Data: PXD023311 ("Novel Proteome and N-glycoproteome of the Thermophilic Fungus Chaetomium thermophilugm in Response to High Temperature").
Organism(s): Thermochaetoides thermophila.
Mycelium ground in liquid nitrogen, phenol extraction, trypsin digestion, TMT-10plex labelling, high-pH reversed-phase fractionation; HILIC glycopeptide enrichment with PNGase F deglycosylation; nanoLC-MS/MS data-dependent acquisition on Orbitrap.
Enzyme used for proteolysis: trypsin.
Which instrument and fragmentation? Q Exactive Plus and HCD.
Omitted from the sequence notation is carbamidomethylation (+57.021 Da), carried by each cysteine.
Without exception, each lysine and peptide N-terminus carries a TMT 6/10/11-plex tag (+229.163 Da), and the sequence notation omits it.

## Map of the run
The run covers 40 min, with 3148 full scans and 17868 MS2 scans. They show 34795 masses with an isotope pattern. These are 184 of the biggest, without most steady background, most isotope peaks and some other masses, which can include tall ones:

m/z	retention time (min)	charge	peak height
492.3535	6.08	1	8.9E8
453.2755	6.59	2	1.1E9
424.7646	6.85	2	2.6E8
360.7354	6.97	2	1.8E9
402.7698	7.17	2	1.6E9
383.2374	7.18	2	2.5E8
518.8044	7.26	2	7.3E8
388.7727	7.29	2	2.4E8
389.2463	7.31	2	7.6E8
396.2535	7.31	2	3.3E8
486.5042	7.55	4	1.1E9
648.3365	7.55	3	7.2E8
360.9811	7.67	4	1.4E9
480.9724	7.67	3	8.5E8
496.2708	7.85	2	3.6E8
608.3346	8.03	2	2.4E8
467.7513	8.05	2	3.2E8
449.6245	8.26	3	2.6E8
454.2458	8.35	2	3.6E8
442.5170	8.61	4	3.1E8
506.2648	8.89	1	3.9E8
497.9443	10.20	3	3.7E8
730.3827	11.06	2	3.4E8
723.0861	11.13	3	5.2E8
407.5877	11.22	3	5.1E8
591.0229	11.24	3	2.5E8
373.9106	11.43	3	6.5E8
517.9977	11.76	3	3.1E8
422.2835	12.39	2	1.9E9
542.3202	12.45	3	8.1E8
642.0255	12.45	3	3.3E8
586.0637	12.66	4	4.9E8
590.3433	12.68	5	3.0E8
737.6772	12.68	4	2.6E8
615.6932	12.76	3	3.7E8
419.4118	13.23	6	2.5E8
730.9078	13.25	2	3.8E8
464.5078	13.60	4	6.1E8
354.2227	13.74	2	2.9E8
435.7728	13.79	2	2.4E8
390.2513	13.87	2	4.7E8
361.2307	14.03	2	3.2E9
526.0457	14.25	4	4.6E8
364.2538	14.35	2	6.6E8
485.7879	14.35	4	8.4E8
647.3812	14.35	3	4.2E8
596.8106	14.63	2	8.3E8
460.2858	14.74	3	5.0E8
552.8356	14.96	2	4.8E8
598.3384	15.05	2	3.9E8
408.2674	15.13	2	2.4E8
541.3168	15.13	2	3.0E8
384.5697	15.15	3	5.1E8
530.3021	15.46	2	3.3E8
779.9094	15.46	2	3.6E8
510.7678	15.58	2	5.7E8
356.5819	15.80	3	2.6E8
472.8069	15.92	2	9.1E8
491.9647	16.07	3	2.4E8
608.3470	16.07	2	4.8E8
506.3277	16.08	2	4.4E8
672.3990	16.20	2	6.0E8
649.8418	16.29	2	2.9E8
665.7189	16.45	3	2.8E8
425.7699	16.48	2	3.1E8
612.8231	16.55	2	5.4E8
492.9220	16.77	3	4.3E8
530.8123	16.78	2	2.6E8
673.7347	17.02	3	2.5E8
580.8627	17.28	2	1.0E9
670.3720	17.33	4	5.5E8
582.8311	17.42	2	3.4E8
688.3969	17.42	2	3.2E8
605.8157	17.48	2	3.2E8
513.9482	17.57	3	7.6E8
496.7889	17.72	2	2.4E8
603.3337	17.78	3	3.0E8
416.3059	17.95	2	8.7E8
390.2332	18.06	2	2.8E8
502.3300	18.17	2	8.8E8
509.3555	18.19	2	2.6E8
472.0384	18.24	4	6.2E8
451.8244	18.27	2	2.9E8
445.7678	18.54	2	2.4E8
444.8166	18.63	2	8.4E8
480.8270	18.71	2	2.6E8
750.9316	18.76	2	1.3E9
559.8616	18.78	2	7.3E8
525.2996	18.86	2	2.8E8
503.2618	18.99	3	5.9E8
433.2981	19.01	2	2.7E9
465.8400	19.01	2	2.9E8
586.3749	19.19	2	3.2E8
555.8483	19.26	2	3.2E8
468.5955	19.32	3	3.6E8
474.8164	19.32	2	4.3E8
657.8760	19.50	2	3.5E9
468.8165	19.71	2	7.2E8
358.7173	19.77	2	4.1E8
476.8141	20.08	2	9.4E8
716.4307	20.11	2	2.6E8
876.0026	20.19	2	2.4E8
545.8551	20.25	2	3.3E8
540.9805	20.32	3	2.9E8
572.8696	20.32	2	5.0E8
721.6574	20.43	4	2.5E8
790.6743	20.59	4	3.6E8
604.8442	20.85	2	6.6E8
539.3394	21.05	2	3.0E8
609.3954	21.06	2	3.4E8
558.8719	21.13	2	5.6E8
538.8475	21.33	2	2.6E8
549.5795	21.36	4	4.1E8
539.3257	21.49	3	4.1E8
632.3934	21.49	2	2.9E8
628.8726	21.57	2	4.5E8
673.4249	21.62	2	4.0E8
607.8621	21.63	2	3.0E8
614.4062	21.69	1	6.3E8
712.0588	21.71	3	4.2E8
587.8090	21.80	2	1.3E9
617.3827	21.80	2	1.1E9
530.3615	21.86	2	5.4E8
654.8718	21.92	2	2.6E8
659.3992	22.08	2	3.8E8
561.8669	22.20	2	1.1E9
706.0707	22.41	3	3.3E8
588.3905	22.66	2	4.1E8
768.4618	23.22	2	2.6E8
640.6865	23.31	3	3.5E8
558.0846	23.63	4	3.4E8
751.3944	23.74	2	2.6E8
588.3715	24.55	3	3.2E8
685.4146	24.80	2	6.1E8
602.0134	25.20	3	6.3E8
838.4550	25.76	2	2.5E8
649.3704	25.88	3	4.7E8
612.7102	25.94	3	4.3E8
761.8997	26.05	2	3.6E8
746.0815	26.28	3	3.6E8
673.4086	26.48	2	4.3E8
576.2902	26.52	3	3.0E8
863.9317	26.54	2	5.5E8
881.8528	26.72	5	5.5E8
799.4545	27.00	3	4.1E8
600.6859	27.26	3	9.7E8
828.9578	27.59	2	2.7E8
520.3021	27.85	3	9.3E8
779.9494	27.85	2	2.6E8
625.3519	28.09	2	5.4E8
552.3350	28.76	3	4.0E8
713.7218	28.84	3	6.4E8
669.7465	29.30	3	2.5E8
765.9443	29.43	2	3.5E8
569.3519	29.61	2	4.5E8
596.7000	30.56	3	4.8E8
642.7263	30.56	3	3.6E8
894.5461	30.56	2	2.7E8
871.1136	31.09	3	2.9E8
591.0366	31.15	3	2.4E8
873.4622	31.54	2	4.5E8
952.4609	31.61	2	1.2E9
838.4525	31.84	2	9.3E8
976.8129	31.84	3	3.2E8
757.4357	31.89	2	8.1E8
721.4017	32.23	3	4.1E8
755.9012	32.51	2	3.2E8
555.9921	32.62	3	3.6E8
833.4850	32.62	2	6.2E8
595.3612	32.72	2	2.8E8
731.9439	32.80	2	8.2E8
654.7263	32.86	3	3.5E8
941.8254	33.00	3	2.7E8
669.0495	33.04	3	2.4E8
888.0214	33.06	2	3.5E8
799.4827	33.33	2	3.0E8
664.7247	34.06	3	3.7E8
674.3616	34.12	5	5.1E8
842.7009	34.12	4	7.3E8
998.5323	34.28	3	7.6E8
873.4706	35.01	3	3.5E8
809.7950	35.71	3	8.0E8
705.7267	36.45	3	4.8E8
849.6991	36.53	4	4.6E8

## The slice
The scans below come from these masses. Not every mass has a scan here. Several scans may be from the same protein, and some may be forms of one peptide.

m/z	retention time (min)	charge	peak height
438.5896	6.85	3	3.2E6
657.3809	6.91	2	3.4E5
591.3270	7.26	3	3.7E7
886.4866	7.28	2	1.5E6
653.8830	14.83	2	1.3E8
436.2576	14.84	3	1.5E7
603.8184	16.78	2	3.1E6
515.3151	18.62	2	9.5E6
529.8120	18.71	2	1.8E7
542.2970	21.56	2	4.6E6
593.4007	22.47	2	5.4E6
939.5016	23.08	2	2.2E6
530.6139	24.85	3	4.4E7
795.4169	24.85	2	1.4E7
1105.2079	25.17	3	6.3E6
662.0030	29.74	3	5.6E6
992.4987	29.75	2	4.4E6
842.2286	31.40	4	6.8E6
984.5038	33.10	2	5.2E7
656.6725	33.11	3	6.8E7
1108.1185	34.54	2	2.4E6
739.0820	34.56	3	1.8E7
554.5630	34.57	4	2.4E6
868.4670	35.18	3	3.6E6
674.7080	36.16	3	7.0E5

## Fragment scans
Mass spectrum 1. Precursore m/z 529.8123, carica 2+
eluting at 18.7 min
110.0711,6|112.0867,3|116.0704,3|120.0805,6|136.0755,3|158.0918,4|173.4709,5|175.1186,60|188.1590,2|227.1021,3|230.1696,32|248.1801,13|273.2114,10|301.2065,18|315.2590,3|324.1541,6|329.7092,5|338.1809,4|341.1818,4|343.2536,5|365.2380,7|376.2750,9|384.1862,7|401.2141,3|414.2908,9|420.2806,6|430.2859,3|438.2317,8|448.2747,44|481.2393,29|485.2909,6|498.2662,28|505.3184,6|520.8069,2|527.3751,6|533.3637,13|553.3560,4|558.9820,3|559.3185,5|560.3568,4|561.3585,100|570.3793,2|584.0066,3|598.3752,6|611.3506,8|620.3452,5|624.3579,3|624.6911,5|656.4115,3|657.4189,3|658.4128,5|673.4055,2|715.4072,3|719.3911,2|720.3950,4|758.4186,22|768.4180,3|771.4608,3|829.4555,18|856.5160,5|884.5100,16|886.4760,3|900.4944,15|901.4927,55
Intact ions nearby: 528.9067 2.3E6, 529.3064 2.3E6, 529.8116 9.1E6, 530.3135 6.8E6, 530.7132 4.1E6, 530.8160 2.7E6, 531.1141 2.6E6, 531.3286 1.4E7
Fragment ions:
  175.12 y1 +R
  401.21 y3 +PE
  498.27 y4 +P
  611.35 y5 +L
  758.42 y6 +F
  301.21 b1 +A
  448.27 b2 +F
  561.36 b3 +L
  658.41 b4 +P
  884.51 b6 +PE
  158.09 y1-NH3
  384.19 y3-NH3
  481.24 y4-NH3
  273.21 a1
  420.28 a2
  533.36 a3
  856.52 a6
  520.81 parent-H2O++
  227.10 PE internal
  324.15 PPE internal
  112.09 imm(R-NH3)
  120.08 imm(F)
  230.17 whole tag
First choice: AFLPPER
Match confidence: 95%
From: Thiosulfate sulfurtransferase-like protein (CTHT_0048050, G0SAW7, Chaetomium thermophilum)

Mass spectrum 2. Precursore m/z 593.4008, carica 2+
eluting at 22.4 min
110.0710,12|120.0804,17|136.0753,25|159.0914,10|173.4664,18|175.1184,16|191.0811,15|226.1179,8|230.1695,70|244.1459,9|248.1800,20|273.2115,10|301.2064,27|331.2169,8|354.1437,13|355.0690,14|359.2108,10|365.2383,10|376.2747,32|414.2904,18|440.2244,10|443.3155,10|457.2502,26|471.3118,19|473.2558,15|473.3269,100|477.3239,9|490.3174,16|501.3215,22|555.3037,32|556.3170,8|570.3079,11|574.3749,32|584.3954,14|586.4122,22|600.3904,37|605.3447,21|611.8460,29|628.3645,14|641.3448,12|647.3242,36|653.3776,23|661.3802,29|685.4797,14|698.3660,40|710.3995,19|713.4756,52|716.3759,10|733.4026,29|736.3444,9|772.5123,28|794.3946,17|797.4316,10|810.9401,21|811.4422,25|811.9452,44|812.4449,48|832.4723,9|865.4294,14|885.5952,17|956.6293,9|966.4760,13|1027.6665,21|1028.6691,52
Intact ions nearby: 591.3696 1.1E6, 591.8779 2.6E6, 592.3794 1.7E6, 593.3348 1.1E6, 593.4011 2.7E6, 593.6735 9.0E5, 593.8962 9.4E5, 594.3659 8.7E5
Fragment ions:
  376.27 y1 +K
  473.33 y2 +P
  772.51 y5 +TVV
  414.29 b2 +IA
  713.48 b5 +TVV
  685.48 a5
  584.40 parent-H2O++
  230.17 whole tag
First choice: IATVVPK
Match confidence: 55%
Next best: AITVVPK, 15%
From: Diphosphomevalonate decarboxylase (CTHT_0020910, G0S3G3, Chaetomium thermophilum), if the peptide is right

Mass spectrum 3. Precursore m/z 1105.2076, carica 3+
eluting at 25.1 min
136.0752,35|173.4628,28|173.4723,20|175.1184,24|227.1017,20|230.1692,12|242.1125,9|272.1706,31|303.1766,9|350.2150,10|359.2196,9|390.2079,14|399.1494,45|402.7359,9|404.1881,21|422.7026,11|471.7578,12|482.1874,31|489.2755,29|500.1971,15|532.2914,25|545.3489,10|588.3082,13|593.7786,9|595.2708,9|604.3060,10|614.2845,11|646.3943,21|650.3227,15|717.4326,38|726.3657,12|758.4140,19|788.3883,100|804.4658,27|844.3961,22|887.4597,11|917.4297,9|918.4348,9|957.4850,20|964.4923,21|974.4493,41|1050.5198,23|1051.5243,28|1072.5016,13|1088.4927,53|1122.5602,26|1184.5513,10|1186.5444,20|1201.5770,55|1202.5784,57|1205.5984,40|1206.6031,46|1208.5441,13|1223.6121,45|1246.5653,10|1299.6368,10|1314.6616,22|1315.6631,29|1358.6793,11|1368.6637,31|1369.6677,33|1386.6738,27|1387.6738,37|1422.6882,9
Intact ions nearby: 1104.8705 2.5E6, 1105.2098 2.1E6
Fragment ions:
  175.12 y1 +R
  303.18 y3 +GA
  390.21 y4 +S
  489.28 y5 +V
  604.31 y6 +D
  788.39 y8 +PS
  917.43 y9 +E
  974.45 y10 +G
  1088.49 y11 +N
  1201.58 y12 +L
  1314.66 y13 +I
  545.35 b3 +TLT
  646.39 b4 +T
  717.43 b5 +A
  804.47 b6 +S
  964.49 b7 +C
  1051.52 b8 +S
  1122.56 b9 +A
  1223.61 b10 +T
  1386.67 b11 +Y
  1184.55 y12-NH3
  1246.57 y24-NH3++
  1205.60 b10-H2O
  1368.66 b11-H2O
  1358.68 a11
  227.10 PE internal
  399.15 PEGD internal
  500.20 PEGDT internal
  136.08 imm(Y)
  230.17 whole tag
  918.43 y9 isotope
  1202.58 y12 isotope
  1206.60 b10-H2O isotope
  1315.66 y13 isotope
  1369.67 b11-H2O isotope
  1387.67 b11 isotope
First choice: TLTTASCSATYPEGDTLILNGEPSDVSGAR isolated at M+1
Match confidence: 99%
From: Diphosphomevalonate decarboxylase (CTHT_0020910, G0S3G3, Chaetomium thermophilum)

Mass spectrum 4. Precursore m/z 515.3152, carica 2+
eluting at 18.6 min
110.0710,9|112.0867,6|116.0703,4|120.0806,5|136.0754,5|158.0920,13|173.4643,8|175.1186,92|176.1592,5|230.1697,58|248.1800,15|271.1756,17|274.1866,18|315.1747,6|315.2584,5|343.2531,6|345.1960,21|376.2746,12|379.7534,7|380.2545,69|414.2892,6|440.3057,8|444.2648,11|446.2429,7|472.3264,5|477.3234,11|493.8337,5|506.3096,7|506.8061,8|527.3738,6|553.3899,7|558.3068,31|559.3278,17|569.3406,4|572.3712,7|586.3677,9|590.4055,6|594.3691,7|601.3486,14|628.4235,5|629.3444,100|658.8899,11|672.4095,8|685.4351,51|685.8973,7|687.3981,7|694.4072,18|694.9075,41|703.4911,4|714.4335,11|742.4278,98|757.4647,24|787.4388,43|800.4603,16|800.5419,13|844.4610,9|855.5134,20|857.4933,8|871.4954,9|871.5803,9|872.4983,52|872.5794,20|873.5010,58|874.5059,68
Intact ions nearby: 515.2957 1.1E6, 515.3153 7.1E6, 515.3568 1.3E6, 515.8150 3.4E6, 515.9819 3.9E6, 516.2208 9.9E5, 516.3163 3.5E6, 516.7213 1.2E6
Fragment ions:
  175.12 y1 +R
  472.33 y4 +ALI
  586.37 y5 +N
  685.44 y6 +V
  345.20 b1 +D
  444.26 b2 +V
  558.31 b3 +N
  629.34 b4 +A
  742.43 b5 +L
  855.51 b6 +I
  158.09 y1-NH3
  271.18 y2-NH3
  569.34 y5-NH3
  601.35 a4
  714.43 a5
  506.31 parent-H2O++
  506.81 parent-NH3++
  112.09 imm(R-NH3)
  230.17 whole tag
First choice: DVNALIR
Match confidence: 50%
Next best: DVNALLR, 50%
From: Mannitol-1-phosphate 5-dehydrogenase (CTHT_0037500, G0S7Z0, Chaetomium thermophilum)

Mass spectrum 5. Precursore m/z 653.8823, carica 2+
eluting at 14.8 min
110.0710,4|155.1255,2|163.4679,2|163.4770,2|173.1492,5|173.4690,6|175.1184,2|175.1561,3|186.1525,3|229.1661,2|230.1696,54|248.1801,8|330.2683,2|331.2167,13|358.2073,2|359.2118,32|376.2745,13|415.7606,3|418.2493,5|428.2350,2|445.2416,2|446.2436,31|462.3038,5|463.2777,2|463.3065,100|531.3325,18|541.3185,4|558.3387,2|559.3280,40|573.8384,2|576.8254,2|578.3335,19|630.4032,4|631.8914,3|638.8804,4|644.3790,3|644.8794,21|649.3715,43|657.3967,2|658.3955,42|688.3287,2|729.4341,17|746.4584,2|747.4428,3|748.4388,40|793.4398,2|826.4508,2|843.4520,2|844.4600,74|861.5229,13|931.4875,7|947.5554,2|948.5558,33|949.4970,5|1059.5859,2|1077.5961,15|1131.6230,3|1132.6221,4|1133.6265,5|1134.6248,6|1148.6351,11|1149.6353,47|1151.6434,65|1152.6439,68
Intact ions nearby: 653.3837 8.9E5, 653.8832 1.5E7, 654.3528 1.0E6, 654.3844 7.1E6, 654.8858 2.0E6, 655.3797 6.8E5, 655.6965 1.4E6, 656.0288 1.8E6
Fragment ions:
  376.27 y1 +K
  463.31 y2 +S
  578.33 y3 +D
  649.37 y4 +A
  748.44 y5 +V
  861.52 y6 +I
  948.56 y7 +S
  359.21 b1 +E
  446.24 b2 +S
  559.33 b3 +I
  658.40 b4 +V
  729.43 b5 +A
  844.46 b6 +D
  931.49 b7 +S
  428.24 b2-H2O
  541.32 b3-H2O
  826.45 b6-H2O
  331.22 a1
  418.25 a2
  531.33 a3
  630.40 a4
  644.88 parent-H2O++
  230.17 whole tag
First choice: ESIVADSK
Match confidence: 99%
From: Metalloendopeptidase-like protein (CTHT_0036690, G0S7K9, Chaetomium thermophilum)

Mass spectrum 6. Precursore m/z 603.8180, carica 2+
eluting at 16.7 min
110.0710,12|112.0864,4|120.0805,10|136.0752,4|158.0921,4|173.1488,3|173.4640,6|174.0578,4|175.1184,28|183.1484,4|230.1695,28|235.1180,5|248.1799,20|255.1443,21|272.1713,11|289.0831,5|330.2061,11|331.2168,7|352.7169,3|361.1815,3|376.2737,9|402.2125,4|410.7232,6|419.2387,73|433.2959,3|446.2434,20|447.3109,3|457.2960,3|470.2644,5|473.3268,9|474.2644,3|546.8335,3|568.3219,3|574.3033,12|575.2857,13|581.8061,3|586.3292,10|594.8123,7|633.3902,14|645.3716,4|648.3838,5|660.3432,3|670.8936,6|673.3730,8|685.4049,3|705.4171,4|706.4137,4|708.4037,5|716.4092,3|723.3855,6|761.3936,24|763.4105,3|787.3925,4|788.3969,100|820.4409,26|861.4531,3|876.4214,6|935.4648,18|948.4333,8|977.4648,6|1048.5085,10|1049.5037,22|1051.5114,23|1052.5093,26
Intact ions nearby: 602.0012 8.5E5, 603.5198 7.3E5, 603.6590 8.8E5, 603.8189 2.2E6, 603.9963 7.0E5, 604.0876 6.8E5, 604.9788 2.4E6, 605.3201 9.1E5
Fragment ions:
  175.12 y1 +R
  272.17 y2 +P
  419.24 y3 +F
  761.39 y7
  876.42 y8 +D
  331.22 b1 +T
  446.24 b2 +D
  574.30 b4 +GA
  673.37 b5 +V
  788.40 b6 +D
  935.46 b7 +F
  158.09 y1-NH3
  255.14 y2-NH3
  402.21 y3-NH3
  645.37 a5
  594.81 parent-H2O++
  112.09 imm(R-NH3)
  120.08 imm(F)
  230.17 whole tag
First choice: TDGAVDFPR
Match confidence: 99%
From: FHA domain-containing protein (CTHT_0004180, G0RZU1, Chaetomium thermophilum)

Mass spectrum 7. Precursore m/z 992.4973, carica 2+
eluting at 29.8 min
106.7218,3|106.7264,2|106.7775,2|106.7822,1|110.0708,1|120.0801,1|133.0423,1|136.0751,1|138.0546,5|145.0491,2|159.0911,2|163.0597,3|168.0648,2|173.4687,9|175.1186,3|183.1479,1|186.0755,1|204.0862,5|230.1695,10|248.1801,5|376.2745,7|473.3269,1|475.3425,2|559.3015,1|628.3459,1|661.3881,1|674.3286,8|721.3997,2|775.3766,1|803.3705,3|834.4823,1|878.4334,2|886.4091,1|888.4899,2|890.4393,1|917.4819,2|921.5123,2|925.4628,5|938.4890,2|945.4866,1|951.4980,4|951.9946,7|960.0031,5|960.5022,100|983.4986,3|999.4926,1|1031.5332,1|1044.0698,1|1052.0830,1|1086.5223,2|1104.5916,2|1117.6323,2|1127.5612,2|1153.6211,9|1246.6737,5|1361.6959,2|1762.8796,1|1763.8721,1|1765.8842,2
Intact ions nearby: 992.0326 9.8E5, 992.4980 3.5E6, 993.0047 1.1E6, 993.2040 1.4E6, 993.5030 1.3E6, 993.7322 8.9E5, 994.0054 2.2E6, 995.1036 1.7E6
Fragment ions:
  175.12 y1 +R
  721.40 y6
  834.48 y7 +L
  921.51 y8 +S
  559.30 b4
  674.33 b5 +D
  803.37 b6 +E
  1117.63 y10-CH4SO
  1246.67 y11-CH4SO
  1361.70 y12-CH4SO
  886.41 b7-CH4SO
  999.49 b8-CH4SO
  1086.52 b9-CH4SO
  775.38 a6
  960.50 parent-CH4SO++
  983.50 parent-H2O++
  120.08 imm(F)
  230.17 whole tag
First choice: GGSQDEM(+15.99)LSLTQFLGR
Match confidence: 90%
From: Metalloendopeptidase-like protein (CTHT_0036690, G0S7K9, Chaetomium thermophilum)

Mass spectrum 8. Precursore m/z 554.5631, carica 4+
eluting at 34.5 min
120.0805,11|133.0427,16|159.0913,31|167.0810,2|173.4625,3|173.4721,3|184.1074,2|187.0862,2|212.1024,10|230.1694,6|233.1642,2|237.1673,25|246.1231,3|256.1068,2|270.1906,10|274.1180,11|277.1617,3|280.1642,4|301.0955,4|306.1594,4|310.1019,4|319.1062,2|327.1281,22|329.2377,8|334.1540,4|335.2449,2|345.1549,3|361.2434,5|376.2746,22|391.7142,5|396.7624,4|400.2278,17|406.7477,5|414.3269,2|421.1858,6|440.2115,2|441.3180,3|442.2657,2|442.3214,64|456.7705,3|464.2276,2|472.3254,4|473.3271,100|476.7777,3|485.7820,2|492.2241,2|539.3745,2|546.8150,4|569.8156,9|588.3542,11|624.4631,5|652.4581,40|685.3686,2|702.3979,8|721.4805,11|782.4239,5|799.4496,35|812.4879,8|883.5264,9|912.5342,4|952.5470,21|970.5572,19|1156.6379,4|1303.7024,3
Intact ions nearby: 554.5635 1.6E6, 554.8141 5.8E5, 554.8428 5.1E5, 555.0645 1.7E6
Fragment ions:
  376.27 y1 +K
  473.33 y2 +P
  237.17 y2++
  588.35 y3 +D
  702.40 y4 +N
  799.45 y5 +P
  400.23 y5++
  912.53 y6 +L
  456.77 y6++
  329.24 b1 +V
  442.32 b2 +I
  539.37 b3 +P
  652.46 b4 +L
  812.49 b5 +C
  883.53 b6 +A
  970.56 b7 +S
  1156.64 b8 +W
  1303.70 b9 +F
  685.37 y4-NH3
  782.42 y5-NH3
  391.71 y5-NH3++
  952.55 b7-H2O
  414.33 a2
  624.46 a4
  184.11 PN-CO internal
  212.10 PN internal
  246.12 SW-CO internal
  256.11 SW-H2O internal
  274.12 SW internal
  301.10 CAS-H2O internal
  306.16 WF-CO internal
  319.11 CAS internal
  327.13 PND internal
  334.15 WF internal
  345.15 ASW internal
  421.19 SWF internal
  440.21 LPND internal
  492.22 ASWF internal
  120.08 imm(F)
  133.04 imm(C(cam))
  159.09 imm(W)
  230.17 whole tag
First choice: VIPLCASWFLPNDPK
Match confidence: 99%
From: Thiosulfate sulfurtransferase-like protein (CTHT_0048050, G0SAW7, Chaetomium thermophilum)

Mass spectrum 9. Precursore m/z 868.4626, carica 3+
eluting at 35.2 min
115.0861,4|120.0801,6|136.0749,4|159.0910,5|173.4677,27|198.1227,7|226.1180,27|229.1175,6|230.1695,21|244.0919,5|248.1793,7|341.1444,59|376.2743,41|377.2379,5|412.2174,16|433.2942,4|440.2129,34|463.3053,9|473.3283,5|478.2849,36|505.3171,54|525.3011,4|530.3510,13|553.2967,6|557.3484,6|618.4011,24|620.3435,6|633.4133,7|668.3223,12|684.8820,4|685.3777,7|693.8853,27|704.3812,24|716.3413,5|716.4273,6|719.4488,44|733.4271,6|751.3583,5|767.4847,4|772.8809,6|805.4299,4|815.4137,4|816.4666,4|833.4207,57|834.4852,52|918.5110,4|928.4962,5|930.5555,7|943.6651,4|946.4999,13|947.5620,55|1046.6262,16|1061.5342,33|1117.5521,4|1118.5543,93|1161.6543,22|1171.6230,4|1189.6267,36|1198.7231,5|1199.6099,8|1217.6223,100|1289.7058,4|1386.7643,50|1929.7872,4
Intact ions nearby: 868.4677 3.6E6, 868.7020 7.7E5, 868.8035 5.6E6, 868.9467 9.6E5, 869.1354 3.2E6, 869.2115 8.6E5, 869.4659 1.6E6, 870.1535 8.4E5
Fragment ions:
  376.27 y1 +K
  505.32 y2 +E
  618.40 y3 +L
  719.45 y4 +T
  947.56 y6 +LD
  1046.63 y7 +V
  1161.65 y8 +D
  1289.71 y9 +Q
  1386.76 y10 +P
  693.89 y10++
  377.24 b1 +F
  478.28 b2 +T
  704.38 b4 +PE
  833.42 b5 +E
  946.50 b6 +L
  1061.53 b7 +D
  1118.55 b8 +G
  1217.62 b9 +V
  816.47 y5-H2O
  684.88 y10-H2O++
  685.38 y10-NH3++
  815.41 b5-H2O
  928.50 b6-H2O
  1199.61 b9-H2O
  805.43 a5
  918.51 a6
  1189.63 a9
  198.12 PQ-CO internal
  226.12 PQ internal
  229.12 LD internal
  244.09 QD internal
  341.14 PQD internal
  440.21 VPQD internal
  553.30 PQDVL internal
  668.32 PQDVLD internal
  120.08 imm(F)
  230.17 whole tag
First choice: FTPEELDGVPQDVLDTLEK
Match confidence: 99%
From: Metalloendopeptidase-like protein (CTHT_0036690, G0S7K9, Chaetomium thermophilum)

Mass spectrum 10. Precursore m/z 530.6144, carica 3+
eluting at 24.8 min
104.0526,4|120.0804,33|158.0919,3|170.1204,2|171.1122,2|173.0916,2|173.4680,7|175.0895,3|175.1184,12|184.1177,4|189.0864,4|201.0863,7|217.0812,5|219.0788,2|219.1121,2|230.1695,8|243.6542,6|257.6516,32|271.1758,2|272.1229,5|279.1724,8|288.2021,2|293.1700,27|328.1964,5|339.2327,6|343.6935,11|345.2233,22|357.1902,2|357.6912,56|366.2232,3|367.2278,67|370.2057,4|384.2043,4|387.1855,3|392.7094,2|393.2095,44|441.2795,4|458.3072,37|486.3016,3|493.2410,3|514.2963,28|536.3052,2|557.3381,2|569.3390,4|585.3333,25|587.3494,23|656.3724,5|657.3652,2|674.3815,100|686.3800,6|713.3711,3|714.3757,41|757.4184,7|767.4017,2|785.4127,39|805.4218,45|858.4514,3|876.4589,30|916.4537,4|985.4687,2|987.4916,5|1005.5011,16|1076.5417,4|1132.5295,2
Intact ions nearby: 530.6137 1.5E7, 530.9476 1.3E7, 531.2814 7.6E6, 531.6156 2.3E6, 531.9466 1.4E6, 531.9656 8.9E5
Fragment ions:
  175.12 y1 +R
  288.20 y2 +I
  345.22 y3 +G
  458.31 y4 +L
  587.35 y5 +E
  674.38 y6 +S
  805.42 y7 +M
  876.46 y8 +A
  1005.50 y9 +E
  1076.54 y10 +A
  367.23 b1 +H
  184.12 b1++
  514.30 b2 +F
  257.65 b2++
  585.33 b3 +A
  293.17 b3++
  714.38 b4 +E
  357.69 b4++
  785.41 b5 +A
  393.21 b5++
  916.45 b6 +M
  1132.53 b8 +SE
  158.09 y1-NH3
  271.18 y2-NH3
  328.20 y3-NH3
  441.28 y4-NH3
  569.34 y5-H2O
  656.37 y6-H2O
  858.45 y8-H2O
  987.49 y9-H2O
  767.40 b5-H2O
  384.20 b5-H2O++
  985.47 b7-H2O
  493.24 b7-H2O++
  339.23 a1
  486.30 a2
  557.34 a3
  686.38 a4
  757.42 a5
  171.11 LG internal
  173.09 AE-CO internal
  189.09 SE-CO internal
  201.09 AE internal
  217.08 SE internal
  219.08 MS internal
  219.11 FA internal
  272.12 AEA internal
  387.19 SELG internal
  104.05 imm(M)
  120.08 imm(F)
  230.17 whole tag
First choice: HFAEAMSELGIR
Match confidence: 99%
From: Thiosulfate sulfurtransferase-like protein (CTHT_0048050, G0SAW7, Chaetomium thermophilum)

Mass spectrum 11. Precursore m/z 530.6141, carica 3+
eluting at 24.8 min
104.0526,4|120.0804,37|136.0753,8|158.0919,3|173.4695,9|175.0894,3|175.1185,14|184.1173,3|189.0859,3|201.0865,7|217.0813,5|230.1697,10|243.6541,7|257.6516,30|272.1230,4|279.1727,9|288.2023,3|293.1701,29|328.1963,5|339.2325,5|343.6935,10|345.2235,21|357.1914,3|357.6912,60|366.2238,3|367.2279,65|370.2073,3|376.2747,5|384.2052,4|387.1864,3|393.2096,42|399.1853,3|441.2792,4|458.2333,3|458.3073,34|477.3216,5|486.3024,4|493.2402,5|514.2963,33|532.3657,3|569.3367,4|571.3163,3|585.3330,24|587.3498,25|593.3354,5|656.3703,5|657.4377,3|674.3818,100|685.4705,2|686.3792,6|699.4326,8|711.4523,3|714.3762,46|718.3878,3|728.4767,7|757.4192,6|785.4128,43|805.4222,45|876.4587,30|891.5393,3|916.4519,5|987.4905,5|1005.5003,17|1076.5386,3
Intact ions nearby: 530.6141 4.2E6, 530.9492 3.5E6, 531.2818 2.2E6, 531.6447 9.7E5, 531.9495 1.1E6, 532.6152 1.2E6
Same precursor as scan 10 and at about the same time. The peaks in common include scan 10's y3, y4, y5, y6, y7, y8, y9 and y10.
Fragment ions:
  175.12 y1 +R
  288.20 y2 +I
  345.22 y3 +G
  458.31 y4 +L
  587.35 y5 +E
  674.38 y6 +S
  805.42 y7 +M
  876.46 y8 +A
  1005.50 y9 +E
  1076.54 y10 +A
  367.23 b1 +H
  184.12 b1++
  514.30 b2 +F
  257.65 b2++
  585.33 b3 +A
  293.17 b3++
  714.38 b4 +E
  357.69 b4++
  785.41 b5 +A
  393.21 b5++
  916.45 b6 +M
  158.09 y1-NH3
  328.20 y3-NH3
  441.28 y4-NH3
  569.34 y5-H2O
  656.37 y6-H2O
  987.49 y9-H2O
  384.21 b5-H2O++
  493.24 b7-H2O++
  339.23 a1
  486.30 a2
  686.38 a4
  757.42 a5
  189.09 SE-CO internal
  201.09 AE internal
  217.08 SE internal
  272.12 AEA internal
  387.19 SELG internal
  104.05 imm(M)
  120.08 imm(F)
  230.17 whole tag
First choice: HFAEAMSELGIR
Match confidence: 99%
From: Thiosulfate sulfurtransferase-like protein (CTHT_0048050, G0SAW7, Chaetomium thermophilum)

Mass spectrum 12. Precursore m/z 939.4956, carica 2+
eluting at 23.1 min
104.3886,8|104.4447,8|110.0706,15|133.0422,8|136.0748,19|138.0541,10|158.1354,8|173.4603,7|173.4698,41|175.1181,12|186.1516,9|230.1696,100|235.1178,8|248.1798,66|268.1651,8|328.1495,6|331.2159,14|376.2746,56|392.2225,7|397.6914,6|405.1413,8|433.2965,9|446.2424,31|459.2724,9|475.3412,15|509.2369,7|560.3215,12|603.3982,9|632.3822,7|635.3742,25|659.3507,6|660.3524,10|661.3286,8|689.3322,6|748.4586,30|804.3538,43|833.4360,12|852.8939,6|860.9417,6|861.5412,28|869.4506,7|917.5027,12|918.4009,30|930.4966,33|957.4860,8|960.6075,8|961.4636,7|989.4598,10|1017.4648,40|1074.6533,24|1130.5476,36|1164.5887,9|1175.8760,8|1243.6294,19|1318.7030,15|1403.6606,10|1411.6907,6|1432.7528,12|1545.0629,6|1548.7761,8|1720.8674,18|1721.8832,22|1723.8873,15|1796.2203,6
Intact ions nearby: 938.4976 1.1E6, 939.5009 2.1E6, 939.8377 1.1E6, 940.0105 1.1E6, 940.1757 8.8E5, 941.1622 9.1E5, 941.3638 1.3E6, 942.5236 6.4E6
Fragment ions:
  376.27 y1 +K
  475.34 y2 +V
  635.37 y3 +C
  748.46 y4 +L
  861.54 y5 +I
  960.61 y6 +V
  1074.65 y7 +N
  1318.70 y9 +ED
  1432.75 y10 +N
  331.22 b1 +T
  446.24 b2 +D
  689.33 b4 +NE
  804.35 b5 +D
  918.40 b6 +N
  1017.46 b7 +V
  1130.55 b8 +I
  1243.63 b9 +L
  1403.66 b10 +C
  661.33 a4
  930.50 parent-H2O++
  133.04 imm(C(cam))
  230.17 whole tag
First choice: TDNEDNVILCVK
Match confidence: 90%
From: Non-specific serine/threonine protein kinase (CTHT_0029300, G0S842, Chaetomium thermophilum)

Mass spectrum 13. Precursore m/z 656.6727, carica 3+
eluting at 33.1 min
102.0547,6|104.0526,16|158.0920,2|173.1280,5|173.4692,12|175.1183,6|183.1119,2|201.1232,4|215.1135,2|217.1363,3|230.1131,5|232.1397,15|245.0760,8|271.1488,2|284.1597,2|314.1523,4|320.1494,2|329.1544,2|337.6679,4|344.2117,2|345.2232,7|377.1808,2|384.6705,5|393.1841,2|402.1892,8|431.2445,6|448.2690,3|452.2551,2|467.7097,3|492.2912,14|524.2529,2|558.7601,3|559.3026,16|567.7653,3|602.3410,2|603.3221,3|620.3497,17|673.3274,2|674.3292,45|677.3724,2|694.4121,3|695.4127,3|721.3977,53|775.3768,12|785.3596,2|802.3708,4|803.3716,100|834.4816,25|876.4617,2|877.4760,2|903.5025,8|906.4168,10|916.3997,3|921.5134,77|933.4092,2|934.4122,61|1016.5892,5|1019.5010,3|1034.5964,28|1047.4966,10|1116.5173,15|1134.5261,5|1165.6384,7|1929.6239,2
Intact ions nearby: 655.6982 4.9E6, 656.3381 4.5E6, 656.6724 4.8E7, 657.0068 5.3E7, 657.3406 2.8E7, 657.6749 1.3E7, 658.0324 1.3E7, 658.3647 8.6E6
Relative to scan 7, the neutral mass is about 15.98 Da lighter. The peaks in common include scan 7's b4, b5, b6, y1, y6, y7 and y8.
Fragment ions:
  175.12 y1 +R
  232.14 y2 +G
  345.22 y3 +L
  492.29 y4 +F
  620.35 y5 +Q
  721.40 y6 +T
  834.48 y7 +L
  921.51 y8 +S
  1034.60 y9 +L
  1165.64 y10 +M
  344.21 b2 +GG
  431.24 b3 +S
  559.30 b4 +Q
  674.33 b5 +D
  803.37 b6 +E
  934.41 b7 +M
  1047.50 b8 +L
  1134.53 b9 +S
  158.09 y1-NH3
  215.11 y2-NH3
  603.32 y5-NH3
  903.50 y8-H2O
  452.26 y8-H2O++
  1016.59 y9-H2O
  785.36 b6-H2O
  916.40 b7-H2O
  1116.52 b9-H2O
  775.38 a6
  906.42 a7
  1019.50 a8
  173.13 LS-CO internal
  183.11 LS-H2O internal
  201.12 LS internal
  230.11 TQ internal
  245.08 DE internal
  377.18 TQF internal
  102.05 imm(E)
  104.05 imm(M)
First choice: GGSQDEMLSLTQFLGR
Match confidence: 99%
From: Metalloendopeptidase-like protein (CTHT_0036690, G0S7K9, Chaetomium thermophilum)

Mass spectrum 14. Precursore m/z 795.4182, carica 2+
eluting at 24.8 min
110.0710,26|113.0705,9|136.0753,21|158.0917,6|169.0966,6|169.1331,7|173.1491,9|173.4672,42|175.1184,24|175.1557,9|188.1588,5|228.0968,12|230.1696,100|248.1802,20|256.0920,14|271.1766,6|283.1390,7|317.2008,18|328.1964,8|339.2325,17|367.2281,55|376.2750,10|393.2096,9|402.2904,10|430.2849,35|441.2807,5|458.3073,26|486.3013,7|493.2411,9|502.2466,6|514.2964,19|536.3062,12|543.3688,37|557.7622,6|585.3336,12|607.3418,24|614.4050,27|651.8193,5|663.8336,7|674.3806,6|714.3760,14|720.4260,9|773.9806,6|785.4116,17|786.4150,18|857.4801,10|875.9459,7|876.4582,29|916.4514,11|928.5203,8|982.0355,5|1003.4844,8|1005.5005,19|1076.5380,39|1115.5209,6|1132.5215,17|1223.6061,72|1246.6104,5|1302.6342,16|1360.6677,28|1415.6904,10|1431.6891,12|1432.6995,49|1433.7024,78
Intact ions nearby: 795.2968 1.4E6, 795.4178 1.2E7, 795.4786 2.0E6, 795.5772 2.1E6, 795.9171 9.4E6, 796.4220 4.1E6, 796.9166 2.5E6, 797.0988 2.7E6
Same neutral mass as scan 10, in a different charge state and at about the same time. Recurring here: that scan's b6, b8, y1, y4, y6, y8, y9 and y10.
Fragment ions:
  175.12 y1 +R
  458.31 y4 +LGI
  674.38 y6 +SE
  876.46 y8 +AM
  1005.50 y9 +E
  1076.54 y10 +A
  1223.61 y11 +F
  367.23 b1 +H
  514.30 b2 +F
  585.33 b3 +A
  714.38 b4 +E
  785.41 b5 +A
  916.45 b6 +M
  1003.48 b7 +S
  502.25 b7++
  1132.52 b8 +E
  1302.63 b10 +LG
  651.82 b10++
  158.09 y1-NH3
  271.18 y2-NH3
  328.20 y3-NH3
  441.28 y4-NH3
  493.24 b7-H2O++
  557.76 b8-H2O++
  339.23 a1
  486.30 a2
  786.42 parent-H2O++
  110.07 imm(H)
  230.17 whole tag
First choice: HFAEAMSELGIR
Match confidence: 99%
From: Thiosulfate sulfurtransferase-like protein (CTHT_0048050, G0SAW7, Chaetomium thermophilum)

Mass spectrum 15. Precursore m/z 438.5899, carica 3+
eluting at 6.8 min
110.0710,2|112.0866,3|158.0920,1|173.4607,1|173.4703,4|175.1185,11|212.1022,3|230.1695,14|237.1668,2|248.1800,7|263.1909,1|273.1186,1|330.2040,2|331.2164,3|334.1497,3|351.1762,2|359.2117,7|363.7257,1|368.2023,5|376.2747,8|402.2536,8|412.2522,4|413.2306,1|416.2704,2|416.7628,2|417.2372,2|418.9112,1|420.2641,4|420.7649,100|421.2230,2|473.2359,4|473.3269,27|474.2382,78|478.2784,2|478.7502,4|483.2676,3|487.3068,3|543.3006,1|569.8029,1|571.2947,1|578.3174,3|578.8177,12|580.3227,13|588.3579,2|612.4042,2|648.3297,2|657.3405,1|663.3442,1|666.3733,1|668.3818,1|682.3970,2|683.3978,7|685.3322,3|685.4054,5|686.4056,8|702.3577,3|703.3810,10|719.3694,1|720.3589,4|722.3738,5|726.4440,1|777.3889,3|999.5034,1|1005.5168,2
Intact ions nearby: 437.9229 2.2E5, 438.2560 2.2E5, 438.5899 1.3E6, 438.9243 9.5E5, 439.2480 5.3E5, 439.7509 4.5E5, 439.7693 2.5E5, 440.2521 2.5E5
Fragment ions:
  376.27 y1 +K
  473.33 y2 +P
  237.17 y2++
  420.76 y5++ +PNR
  478.28 y6++ +D
  359.21 b1 +E
  474.24 b2 +D
  571.29 b3 +P
  685.33 b4 +N
  421.22 b5++ +R
  612.40 y3-NH3
  726.44 y4-NH3
  363.73 y4-NH3++
  412.25 y5-NH3++
  331.22 a1
  543.30 a3
  657.34 a4
  212.10 PN internal
  368.20 PNR internal
  112.09 imm(R-NH3)
  230.17 whole tag
First choice: EDPNRPK
Match confidence: 99%
From: Putative mitochondrial carrier protein (CTHT_0008520, G0S028, Chaetomium thermophilum)

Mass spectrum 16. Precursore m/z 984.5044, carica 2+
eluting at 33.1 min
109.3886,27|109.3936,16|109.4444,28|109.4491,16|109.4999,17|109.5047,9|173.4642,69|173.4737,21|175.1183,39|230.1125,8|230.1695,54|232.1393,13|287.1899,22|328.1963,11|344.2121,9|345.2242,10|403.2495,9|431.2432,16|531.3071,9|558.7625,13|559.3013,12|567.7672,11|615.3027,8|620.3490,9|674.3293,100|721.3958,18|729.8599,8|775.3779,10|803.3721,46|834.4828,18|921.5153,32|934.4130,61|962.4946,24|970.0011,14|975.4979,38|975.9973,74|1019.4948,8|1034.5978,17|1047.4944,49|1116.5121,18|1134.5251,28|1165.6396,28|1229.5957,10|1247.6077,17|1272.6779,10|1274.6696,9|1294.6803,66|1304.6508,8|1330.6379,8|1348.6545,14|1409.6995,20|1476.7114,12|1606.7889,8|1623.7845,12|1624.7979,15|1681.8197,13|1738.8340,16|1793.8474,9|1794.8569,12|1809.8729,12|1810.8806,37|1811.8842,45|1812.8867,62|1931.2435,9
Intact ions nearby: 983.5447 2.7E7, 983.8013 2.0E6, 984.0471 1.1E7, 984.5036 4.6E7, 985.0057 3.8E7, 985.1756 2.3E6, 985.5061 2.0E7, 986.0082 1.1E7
Same neutral mass as scan 13, in a different charge state and at about the same time. The peaks in common include scan 13's y2, y3, y5, y6, y7, y8, y9 and y10.
Fragment ions:
  175.12 y1 +R
  232.14 y2 +G
  345.22 y3 +L
  620.35 y5 +QF
  721.40 y6 +T
  834.48 y7 +L
  921.52 y8 +S
  1034.60 y9 +L
  1165.64 y10 +M
  1294.68 y11 +E
  1409.70 y12 +D
  1624.80 y14 +SQ
  1681.82 y15 +G
  287.19 b1 +G
  344.21 b2 +G
  431.24 b3 +S
  559.30 b4 +Q
  674.33 b5 +D
  803.37 b6 +E
  934.41 b7 +M
  1047.49 b8 +L
  1134.53 b9 +S
  1247.61 b10 +L
  1348.65 b11 +T
  1476.71 b12 +Q
  1623.78 b13 +F
  328.20 y3-NH3
  1116.51 b9-H2O
  1229.60 b10-H2O
  1330.64 b11-H2O
  403.25 a3
  531.31 a4
  775.38 a6
  1019.49 a8
  975.50 parent-H2O++
  976.00 parent-NH3++
  230.11 TQ internal
  230.17 whole tag
First choice: GGSQDEMLSLTQFLGR
Match confidence: 99%
From: Metalloendopeptidase-like protein (CTHT_0036690, G0S7K9, Chaetomium thermophilum)

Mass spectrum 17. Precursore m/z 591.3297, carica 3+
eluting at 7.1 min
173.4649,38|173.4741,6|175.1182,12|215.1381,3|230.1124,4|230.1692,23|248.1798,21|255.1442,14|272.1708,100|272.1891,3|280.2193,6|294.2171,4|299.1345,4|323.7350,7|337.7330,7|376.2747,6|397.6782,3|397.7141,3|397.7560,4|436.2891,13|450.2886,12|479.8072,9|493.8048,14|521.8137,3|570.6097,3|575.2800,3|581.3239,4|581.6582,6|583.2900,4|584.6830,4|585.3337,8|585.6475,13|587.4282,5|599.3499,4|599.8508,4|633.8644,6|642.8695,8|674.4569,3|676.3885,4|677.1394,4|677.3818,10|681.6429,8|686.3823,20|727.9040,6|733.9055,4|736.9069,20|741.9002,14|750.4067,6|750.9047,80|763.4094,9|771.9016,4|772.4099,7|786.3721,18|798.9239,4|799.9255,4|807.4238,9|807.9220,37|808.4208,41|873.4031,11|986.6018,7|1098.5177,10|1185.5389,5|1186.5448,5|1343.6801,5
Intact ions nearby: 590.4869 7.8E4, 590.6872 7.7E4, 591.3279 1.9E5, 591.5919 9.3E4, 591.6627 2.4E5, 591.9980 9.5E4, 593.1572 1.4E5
Fragment ions:
  175.12 y1 +R
  272.17 y2 +P
  575.28 y5 +SSE
  786.37 y7 +PN
  873.40 y8 +S
  1098.52 y10 +PQ
  1185.54 y11 +S
  587.43 b1 +K
  294.22 b1++
  674.46 b2 +S
  337.73 b2++
  450.29 b4++ +PQ
  986.60 b5 +S
  493.80 b5++
  599.35 b7++ +PN
  642.87 b8++ +S
  686.38 b9++ +S
  750.90 b10++ +E
  255.14 y2-NH3
  633.86 b8-H2O++
  677.38 b9-H2O++
  741.90 b10-H2O++
  585.65 parent-NH3+++
  299.13 SPN internal
  230.17 whole tag
  599.85 b7++ isotope
  1186.54 y11 isotope
First choice: KSPQSPNSSEPR
Match confidence: 99%
From: Thiosulfate sulfurtransferase-like protein (CTHT_0048050, G0SAW7, Chaetomium thermophilum)

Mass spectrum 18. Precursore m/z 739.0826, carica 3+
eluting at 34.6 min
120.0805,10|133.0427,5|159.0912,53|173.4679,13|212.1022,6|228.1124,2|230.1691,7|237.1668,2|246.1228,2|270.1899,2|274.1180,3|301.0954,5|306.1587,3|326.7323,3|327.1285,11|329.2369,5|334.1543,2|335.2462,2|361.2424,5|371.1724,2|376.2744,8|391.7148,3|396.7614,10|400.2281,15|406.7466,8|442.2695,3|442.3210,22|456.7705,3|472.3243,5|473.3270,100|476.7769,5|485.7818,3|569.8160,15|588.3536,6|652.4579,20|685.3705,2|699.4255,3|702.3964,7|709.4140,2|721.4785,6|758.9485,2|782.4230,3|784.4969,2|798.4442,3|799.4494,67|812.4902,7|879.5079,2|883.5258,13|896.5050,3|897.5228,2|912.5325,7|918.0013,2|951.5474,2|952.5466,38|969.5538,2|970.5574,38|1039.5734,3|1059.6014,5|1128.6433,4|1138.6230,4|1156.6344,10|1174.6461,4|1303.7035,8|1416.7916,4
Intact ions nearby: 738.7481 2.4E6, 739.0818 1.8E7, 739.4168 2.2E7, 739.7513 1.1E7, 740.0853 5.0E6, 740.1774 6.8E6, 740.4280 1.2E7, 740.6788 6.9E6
Same neutral mass as scan 8, at another charge and at about the same time. The peaks in common include that scan's y2, y2++, y3, y4, y5, y5++, y6 and y6++.
Fragment ions:
  376.27 y1 +K
  473.33 y2 +P
  237.17 y2++
  588.35 y3 +D
  702.40 y4 +N
  799.45 y5 +P
  400.23 y5++
  912.53 y6 +L
  456.77 y6++
  1059.60 y7 +F
  329.24 b1 +V
  442.32 b2 +I
  652.46 b4 +PL
  812.49 b5 +C
  883.53 b6 +A
  970.56 b7 +S
  1156.63 b8 +W
  1303.70 b9 +F
  1416.79 b10 +L
  685.37 y4-NH3
  782.42 y5-NH3
  391.71 y5-NH3++
  952.55 b7-H2O
  1138.62 b8-H2O
  784.50 a5
  1128.64 a8
  212.10 PN internal
  246.12 SW-CO internal
  274.12 SW internal
  306.16 WF-CO internal
  327.13 PND internal
  334.15 WF internal
  371.17 PLC internal
  120.08 imm(F)
  133.04 imm(C(cam))
  159.09 imm(W)
  230.17 whole tag
First choice: VIPLCASWFLPNDPK
Match confidence: 99%
From: Thiosulfate sulfurtransferase-like protein (CTHT_0048050, G0SAW7, Chaetomium thermophilum)

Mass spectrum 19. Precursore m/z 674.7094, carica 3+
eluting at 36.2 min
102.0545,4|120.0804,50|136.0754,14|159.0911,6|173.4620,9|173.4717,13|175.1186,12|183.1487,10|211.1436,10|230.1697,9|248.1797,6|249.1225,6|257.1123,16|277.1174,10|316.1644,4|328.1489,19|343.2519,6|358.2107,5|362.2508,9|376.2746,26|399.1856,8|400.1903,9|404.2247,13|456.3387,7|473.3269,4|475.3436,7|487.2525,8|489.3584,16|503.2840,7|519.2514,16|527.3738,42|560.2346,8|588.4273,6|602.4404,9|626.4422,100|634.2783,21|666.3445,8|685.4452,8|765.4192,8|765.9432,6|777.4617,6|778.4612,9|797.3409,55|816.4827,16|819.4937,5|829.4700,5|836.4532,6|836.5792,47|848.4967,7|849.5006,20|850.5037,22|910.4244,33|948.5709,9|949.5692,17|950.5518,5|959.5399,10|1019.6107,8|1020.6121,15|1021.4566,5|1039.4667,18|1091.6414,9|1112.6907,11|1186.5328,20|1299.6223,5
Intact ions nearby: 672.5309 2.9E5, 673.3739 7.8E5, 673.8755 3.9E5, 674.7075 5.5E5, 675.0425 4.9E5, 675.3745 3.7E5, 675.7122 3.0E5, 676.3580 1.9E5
Fragment ions:
  175.12 y1 +R
  404.22 y3 +TQ
  519.25 y4 +N(+0.98)
  634.28 y5 +D
  797.34 y6 +Y
  910.42 y7 +L
  1039.47 y8 +E
  1186.53 y9 +F
  1299.62 y10 +L
  343.25 b1 +L
  456.34 b2 +L
  527.37 b3 +A
  626.44 b4 +V
  836.58 b6 +PL
  1112.69 b8 +FE
  1021.46 y8-H2O
  183.15 PL-CO internal
  211.14 PL internal
  249.12 FE-CO internal
  277.12 FE internal
  358.21 PLF internal
  487.25 PLFE internal
  503.28 LFEL internal
  102.05 imm(E)
  120.08 imm(F)
  136.08 imm(Y)
  230.17 whole tag
First choice: LLAVPLFELYDN(+0.98)TQR
Match confidence: 98%
From: Cleavage and polyadenylation specificity factor subunit 5 (CTHT_0025930, G0S693, Chaetomium thermophilum)

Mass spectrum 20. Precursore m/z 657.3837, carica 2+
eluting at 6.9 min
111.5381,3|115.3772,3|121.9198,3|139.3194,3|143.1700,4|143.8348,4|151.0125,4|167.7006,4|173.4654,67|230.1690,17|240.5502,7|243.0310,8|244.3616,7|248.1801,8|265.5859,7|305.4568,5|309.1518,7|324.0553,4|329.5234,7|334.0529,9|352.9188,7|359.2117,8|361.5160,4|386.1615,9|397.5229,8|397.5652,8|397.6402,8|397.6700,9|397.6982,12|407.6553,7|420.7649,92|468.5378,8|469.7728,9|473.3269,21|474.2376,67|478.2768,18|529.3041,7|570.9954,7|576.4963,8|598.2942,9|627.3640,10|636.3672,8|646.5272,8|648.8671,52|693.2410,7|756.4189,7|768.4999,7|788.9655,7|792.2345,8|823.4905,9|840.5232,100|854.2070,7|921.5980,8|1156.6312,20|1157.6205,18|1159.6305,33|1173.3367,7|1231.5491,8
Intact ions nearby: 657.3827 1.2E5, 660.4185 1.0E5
The same neutral mass as scan 15, at another charge and at about the same time. Recurring here: scan 15's b1, b2, y2, y5++ and y6++.
Fragment ions:
  473.33 y2 +PK
  840.52 y5 +PNR
  420.76 y5++
  478.28 y6++ +D
  359.21 b1 +E
  474.24 b2 +D
  823.49 y5-NH3
  648.87 parent-NH3++
  230.17 whole tag
First choice: EDPNRPK
Match confidence: 65%
From: Putative mitochondrial carrier protein (CTHT_0008520, G0S028, Chaetomium thermophilum), if the peptide is right

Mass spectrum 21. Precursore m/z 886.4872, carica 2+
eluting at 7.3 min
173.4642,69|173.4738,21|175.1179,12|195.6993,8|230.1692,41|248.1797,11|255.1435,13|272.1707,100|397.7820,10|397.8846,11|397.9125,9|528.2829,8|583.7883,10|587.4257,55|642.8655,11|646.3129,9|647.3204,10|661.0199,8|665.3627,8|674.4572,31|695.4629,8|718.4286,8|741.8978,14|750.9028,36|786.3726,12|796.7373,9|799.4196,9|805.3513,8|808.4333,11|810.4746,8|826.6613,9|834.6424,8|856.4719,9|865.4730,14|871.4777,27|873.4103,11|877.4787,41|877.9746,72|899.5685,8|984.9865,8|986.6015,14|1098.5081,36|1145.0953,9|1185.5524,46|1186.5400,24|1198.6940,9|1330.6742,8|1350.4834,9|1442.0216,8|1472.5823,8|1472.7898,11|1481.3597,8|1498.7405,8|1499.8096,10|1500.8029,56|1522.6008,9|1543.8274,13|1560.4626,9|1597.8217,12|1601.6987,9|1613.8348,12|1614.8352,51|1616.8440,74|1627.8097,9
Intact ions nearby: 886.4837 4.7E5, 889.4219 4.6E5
Same neutral mass as scan 17, at another charge and at about the same time. Recurring here: scan 17's b8++, b10++, y1, y2, y7, y8, y10 and y11.
Fragment ions:
  175.12 y1 +R
  272.17 y2 +P
  786.37 y7
  873.41 y8 +S
  1098.51 y10 +PQ
  1185.55 y11 +S
  587.43 b1 +K
  674.46 b2 +S
  899.57 b4 +PQ
  986.60 b5 +S
  642.87 b8++ +PNS
  1500.80 b10 +SE
  750.90 b10++
  799.42 b11++ +P
  255.14 y2-NH3
  741.90 b10-H2O++
  877.48 parent-H2O++
  877.97 parent-NH3++
  230.17 whole tag
First choice: KSPQSPNSSEPR
Match confidence: 99%
From: Thiosulfate sulfurtransferase-like protein (CTHT_0048050, G0SAW7, Chaetomium thermophilum)

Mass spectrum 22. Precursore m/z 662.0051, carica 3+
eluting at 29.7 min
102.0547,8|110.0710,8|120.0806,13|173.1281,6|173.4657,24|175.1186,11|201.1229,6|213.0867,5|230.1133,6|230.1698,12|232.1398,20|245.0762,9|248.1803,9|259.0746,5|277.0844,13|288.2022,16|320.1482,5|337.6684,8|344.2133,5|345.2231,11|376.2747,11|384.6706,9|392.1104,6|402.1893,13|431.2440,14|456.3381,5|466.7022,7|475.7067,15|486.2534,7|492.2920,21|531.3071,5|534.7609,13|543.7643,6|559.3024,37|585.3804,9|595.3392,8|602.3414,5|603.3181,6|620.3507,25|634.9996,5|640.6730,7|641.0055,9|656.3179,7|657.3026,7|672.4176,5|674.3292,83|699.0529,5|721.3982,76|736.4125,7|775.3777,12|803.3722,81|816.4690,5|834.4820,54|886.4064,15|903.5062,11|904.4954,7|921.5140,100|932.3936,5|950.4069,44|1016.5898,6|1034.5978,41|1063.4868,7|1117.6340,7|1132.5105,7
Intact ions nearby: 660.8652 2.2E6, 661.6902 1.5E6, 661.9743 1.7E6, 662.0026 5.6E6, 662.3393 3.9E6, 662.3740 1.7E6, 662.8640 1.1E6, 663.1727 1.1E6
Same neutral mass as scan 7, in a different charge state and at about the same time. Recurring here: that scan's b4, b5, b6, y1, y6, y7 and y8.
Fragment ions:
  175.12 y1 +R
  232.14 y2 +G
  345.22 y3 +L
  492.29 y4 +F
  620.35 y5 +Q
  721.40 y6 +T
  834.48 y7 +L
  921.51 y8 +S
  1034.60 y9 +L
  344.21 b2 +GG
  431.24 b3 +S
  559.30 b4 +Q
  674.33 b5 +D
  803.37 b6 +E
  950.41 b7 +M(+15.99)
  1063.49 b8 +L
  603.32 y5-NH3
  816.47 y7-H2O
  903.51 y8-H2O
  904.50 y8-NH3
  1016.59 y9-H2O
  1117.63 y10-CH4SO
  657.30 b5-NH3
  886.41 b7-CH4SO
  932.39 b7-H2O
  1132.51 b9-H2O
  531.31 a4
  775.38 a6
  640.67 parent-CH4SO+++
  173.13 LS-CO internal
  201.12 LS internal
  230.11 TQ internal
  245.08 DE internal
  259.07 EM(+15.99)-H2O internal
  277.08 EM(+15.99) internal
  392.11 DEM(+15.99) internal
  102.05 imm(E)
  120.08 imm(F)
  230.17 whole tag
  641.01 parent-CH4SO+++ isotope
First choice: GGSQDEM(+15.99)LSLTQFLGR
Match confidence: 99%
From: Metalloendopeptidase-like protein (CTHT_0036690, G0S7K9, Chaetomium thermophilum)

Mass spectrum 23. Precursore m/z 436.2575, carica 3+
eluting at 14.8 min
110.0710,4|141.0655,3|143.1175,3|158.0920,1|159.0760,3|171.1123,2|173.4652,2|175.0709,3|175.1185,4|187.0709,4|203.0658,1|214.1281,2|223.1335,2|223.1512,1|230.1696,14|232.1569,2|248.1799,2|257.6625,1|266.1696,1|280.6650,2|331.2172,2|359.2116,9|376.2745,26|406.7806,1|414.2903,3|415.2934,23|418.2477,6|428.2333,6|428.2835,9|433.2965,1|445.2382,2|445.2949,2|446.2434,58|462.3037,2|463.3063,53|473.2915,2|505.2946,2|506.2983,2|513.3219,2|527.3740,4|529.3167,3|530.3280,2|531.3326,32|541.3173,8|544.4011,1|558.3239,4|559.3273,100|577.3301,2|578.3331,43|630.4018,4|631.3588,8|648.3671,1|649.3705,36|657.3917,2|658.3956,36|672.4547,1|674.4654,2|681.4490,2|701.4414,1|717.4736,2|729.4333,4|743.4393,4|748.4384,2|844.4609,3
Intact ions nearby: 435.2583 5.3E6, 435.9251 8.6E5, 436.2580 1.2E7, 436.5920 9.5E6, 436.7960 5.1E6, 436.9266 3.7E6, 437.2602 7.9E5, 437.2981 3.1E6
The same neutral mass as scan 5, at another charge and at about the same time. Recurring here: scan 5's b4, b5, b6, y1, y2, y3, y4 and y5.
Fragment ions:
  376.27 y1 +K
  463.31 y2 +S
  232.16 y2++
  578.33 y3 +D
  649.37 y4 +A
  748.44 y5 +V
  359.21 b1 +E
  446.24 b2 +S
  559.33 b3 +I
  658.40 b4 +V
  729.43 b5 +A
  844.46 b6 +D
  445.29 y2-H2O
  223.15 y2-H2O++
  280.67 y3-H2O++
  631.36 y4-H2O
  428.23 b2-H2O
  541.32 b3-H2O
  331.22 a1
  418.25 a2
  531.33 a3
  630.40 a4
  701.44 a5
  143.12 VA-CO internal
  159.08 AD-CO internal
  171.11 VA internal
  175.07 DS-CO internal
  187.07 AD internal
  203.07 DS internal
  230.17 whole tag
First choice: ESIVADSK
Match confidence: 99%
From: Metalloendopeptidase-like protein (CTHT_0036690, G0S7K9, Chaetomium thermophilum)

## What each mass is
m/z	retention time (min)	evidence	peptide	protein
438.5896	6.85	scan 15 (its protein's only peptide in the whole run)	EDPNRPK	Putative mitochondrial carrier protein (G0S028) (rests on one peptide)
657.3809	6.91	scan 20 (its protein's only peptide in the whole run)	EDPNRPK (uncertain)	Putative mitochondrial carrier protein (G0S028), if the peptide is right (rests on one peptide)
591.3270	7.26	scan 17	KSPQSPNSSEPR	Thiosulfate sulfurtransferase-like protein (G0SAW7)
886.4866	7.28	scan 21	KSPQSPNSSEPR	Thiosulfate sulfurtransferase-like protein (G0SAW7)
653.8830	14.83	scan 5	ESIVADSK	Metalloendopeptidase-like protein (G0S7K9)
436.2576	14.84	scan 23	ESIVADSK	Metalloendopeptidase-like protein (G0S7K9)
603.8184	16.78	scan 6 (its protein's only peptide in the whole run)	TDGAVDFPR	FHA domain-containing protein (G0RZU1) (rests on one peptide)
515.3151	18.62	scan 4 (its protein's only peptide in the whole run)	DVNALIR (I or L uncertain)	Mannitol-1-phosphate 5-dehydrogenase (G0S7Z0) (rests on one peptide)
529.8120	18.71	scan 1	AFLPPER	Thiosulfate sulfurtransferase-like protein (G0SAW7)
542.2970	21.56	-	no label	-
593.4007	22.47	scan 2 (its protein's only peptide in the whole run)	IATVVPK (uncertain)	Diphosphomevalonate decarboxylase (G0S3G3), if the peptide is right (rests on one peptide)
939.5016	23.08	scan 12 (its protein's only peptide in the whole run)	TDNEDNVILCVK	Non-specific serine/threonine protein kinase (G0S842) (rests on one peptide)
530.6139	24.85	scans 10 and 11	HFAEAMSELGIR	Thiosulfate sulfurtransferase-like protein (G0SAW7)
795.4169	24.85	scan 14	HFAEAMSELGIR	Thiosulfate sulfurtransferase-like protein (G0SAW7)
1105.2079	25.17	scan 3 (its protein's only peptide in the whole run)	TLTTASCSATYPEGDTLILNGEPSDVSGAR isolated at M+1	Diphosphomevalonate decarboxylase (G0S3G3) (rests on one peptide)
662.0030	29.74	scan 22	GGSQDEM(+15.99)LSLTQFLGR	Metalloendopeptidase-like protein (G0S7K9)
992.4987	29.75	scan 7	GGSQDEM(+15.99)LSLTQFLGR	Metalloendopeptidase-like protein (G0S7K9)
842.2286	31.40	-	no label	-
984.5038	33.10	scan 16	GGSQDEMLSLTQFLGR	Metalloendopeptidase-like protein (G0S7K9)
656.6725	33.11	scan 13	GGSQDEMLSLTQFLGR	Metalloendopeptidase-like protein (G0S7K9)
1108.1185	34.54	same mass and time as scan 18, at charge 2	VIPLCASWFLPNDPK	Thiosulfate sulfurtransferase-like protein (G0SAW7)
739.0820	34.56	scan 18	VIPLCASWFLPNDPK	Thiosulfate sulfurtransferase-like protein (G0SAW7)
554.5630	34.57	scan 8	VIPLCASWFLPNDPK	Thiosulfate sulfurtransferase-like protein (G0SAW7)
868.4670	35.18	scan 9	FTPEELDGVPQDVLDTLEK	Metalloendopeptidase-like protein (G0S7K9)
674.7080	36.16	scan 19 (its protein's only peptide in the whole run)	LLAVPLFELYDN(+0.98)TQR	Cleavage and polyadenylation specificity factor subunit 5 (G0S693) (rests on one peptide)

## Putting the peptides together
- Scans 1, 8, 10, 11, 14, 17, 18 and 21: 4 peptides of Thiosulfate sulfurtransferase-like protein (CTHT_0048050, G0SAW7, Chaetomium thermophilum). These scans cover residues 61-87, 127-138 and 275-281 of its 350 residues.
- Scans 5, 7, 9, 13, 16, 22 and 23: 3 peptides of Metalloendopeptidase-like protein (CTHT_0036690, G0S7K9, Chaetomium thermophilum). These scans cover residues 19-26, 205-223 and 692-707 of its 722 residues.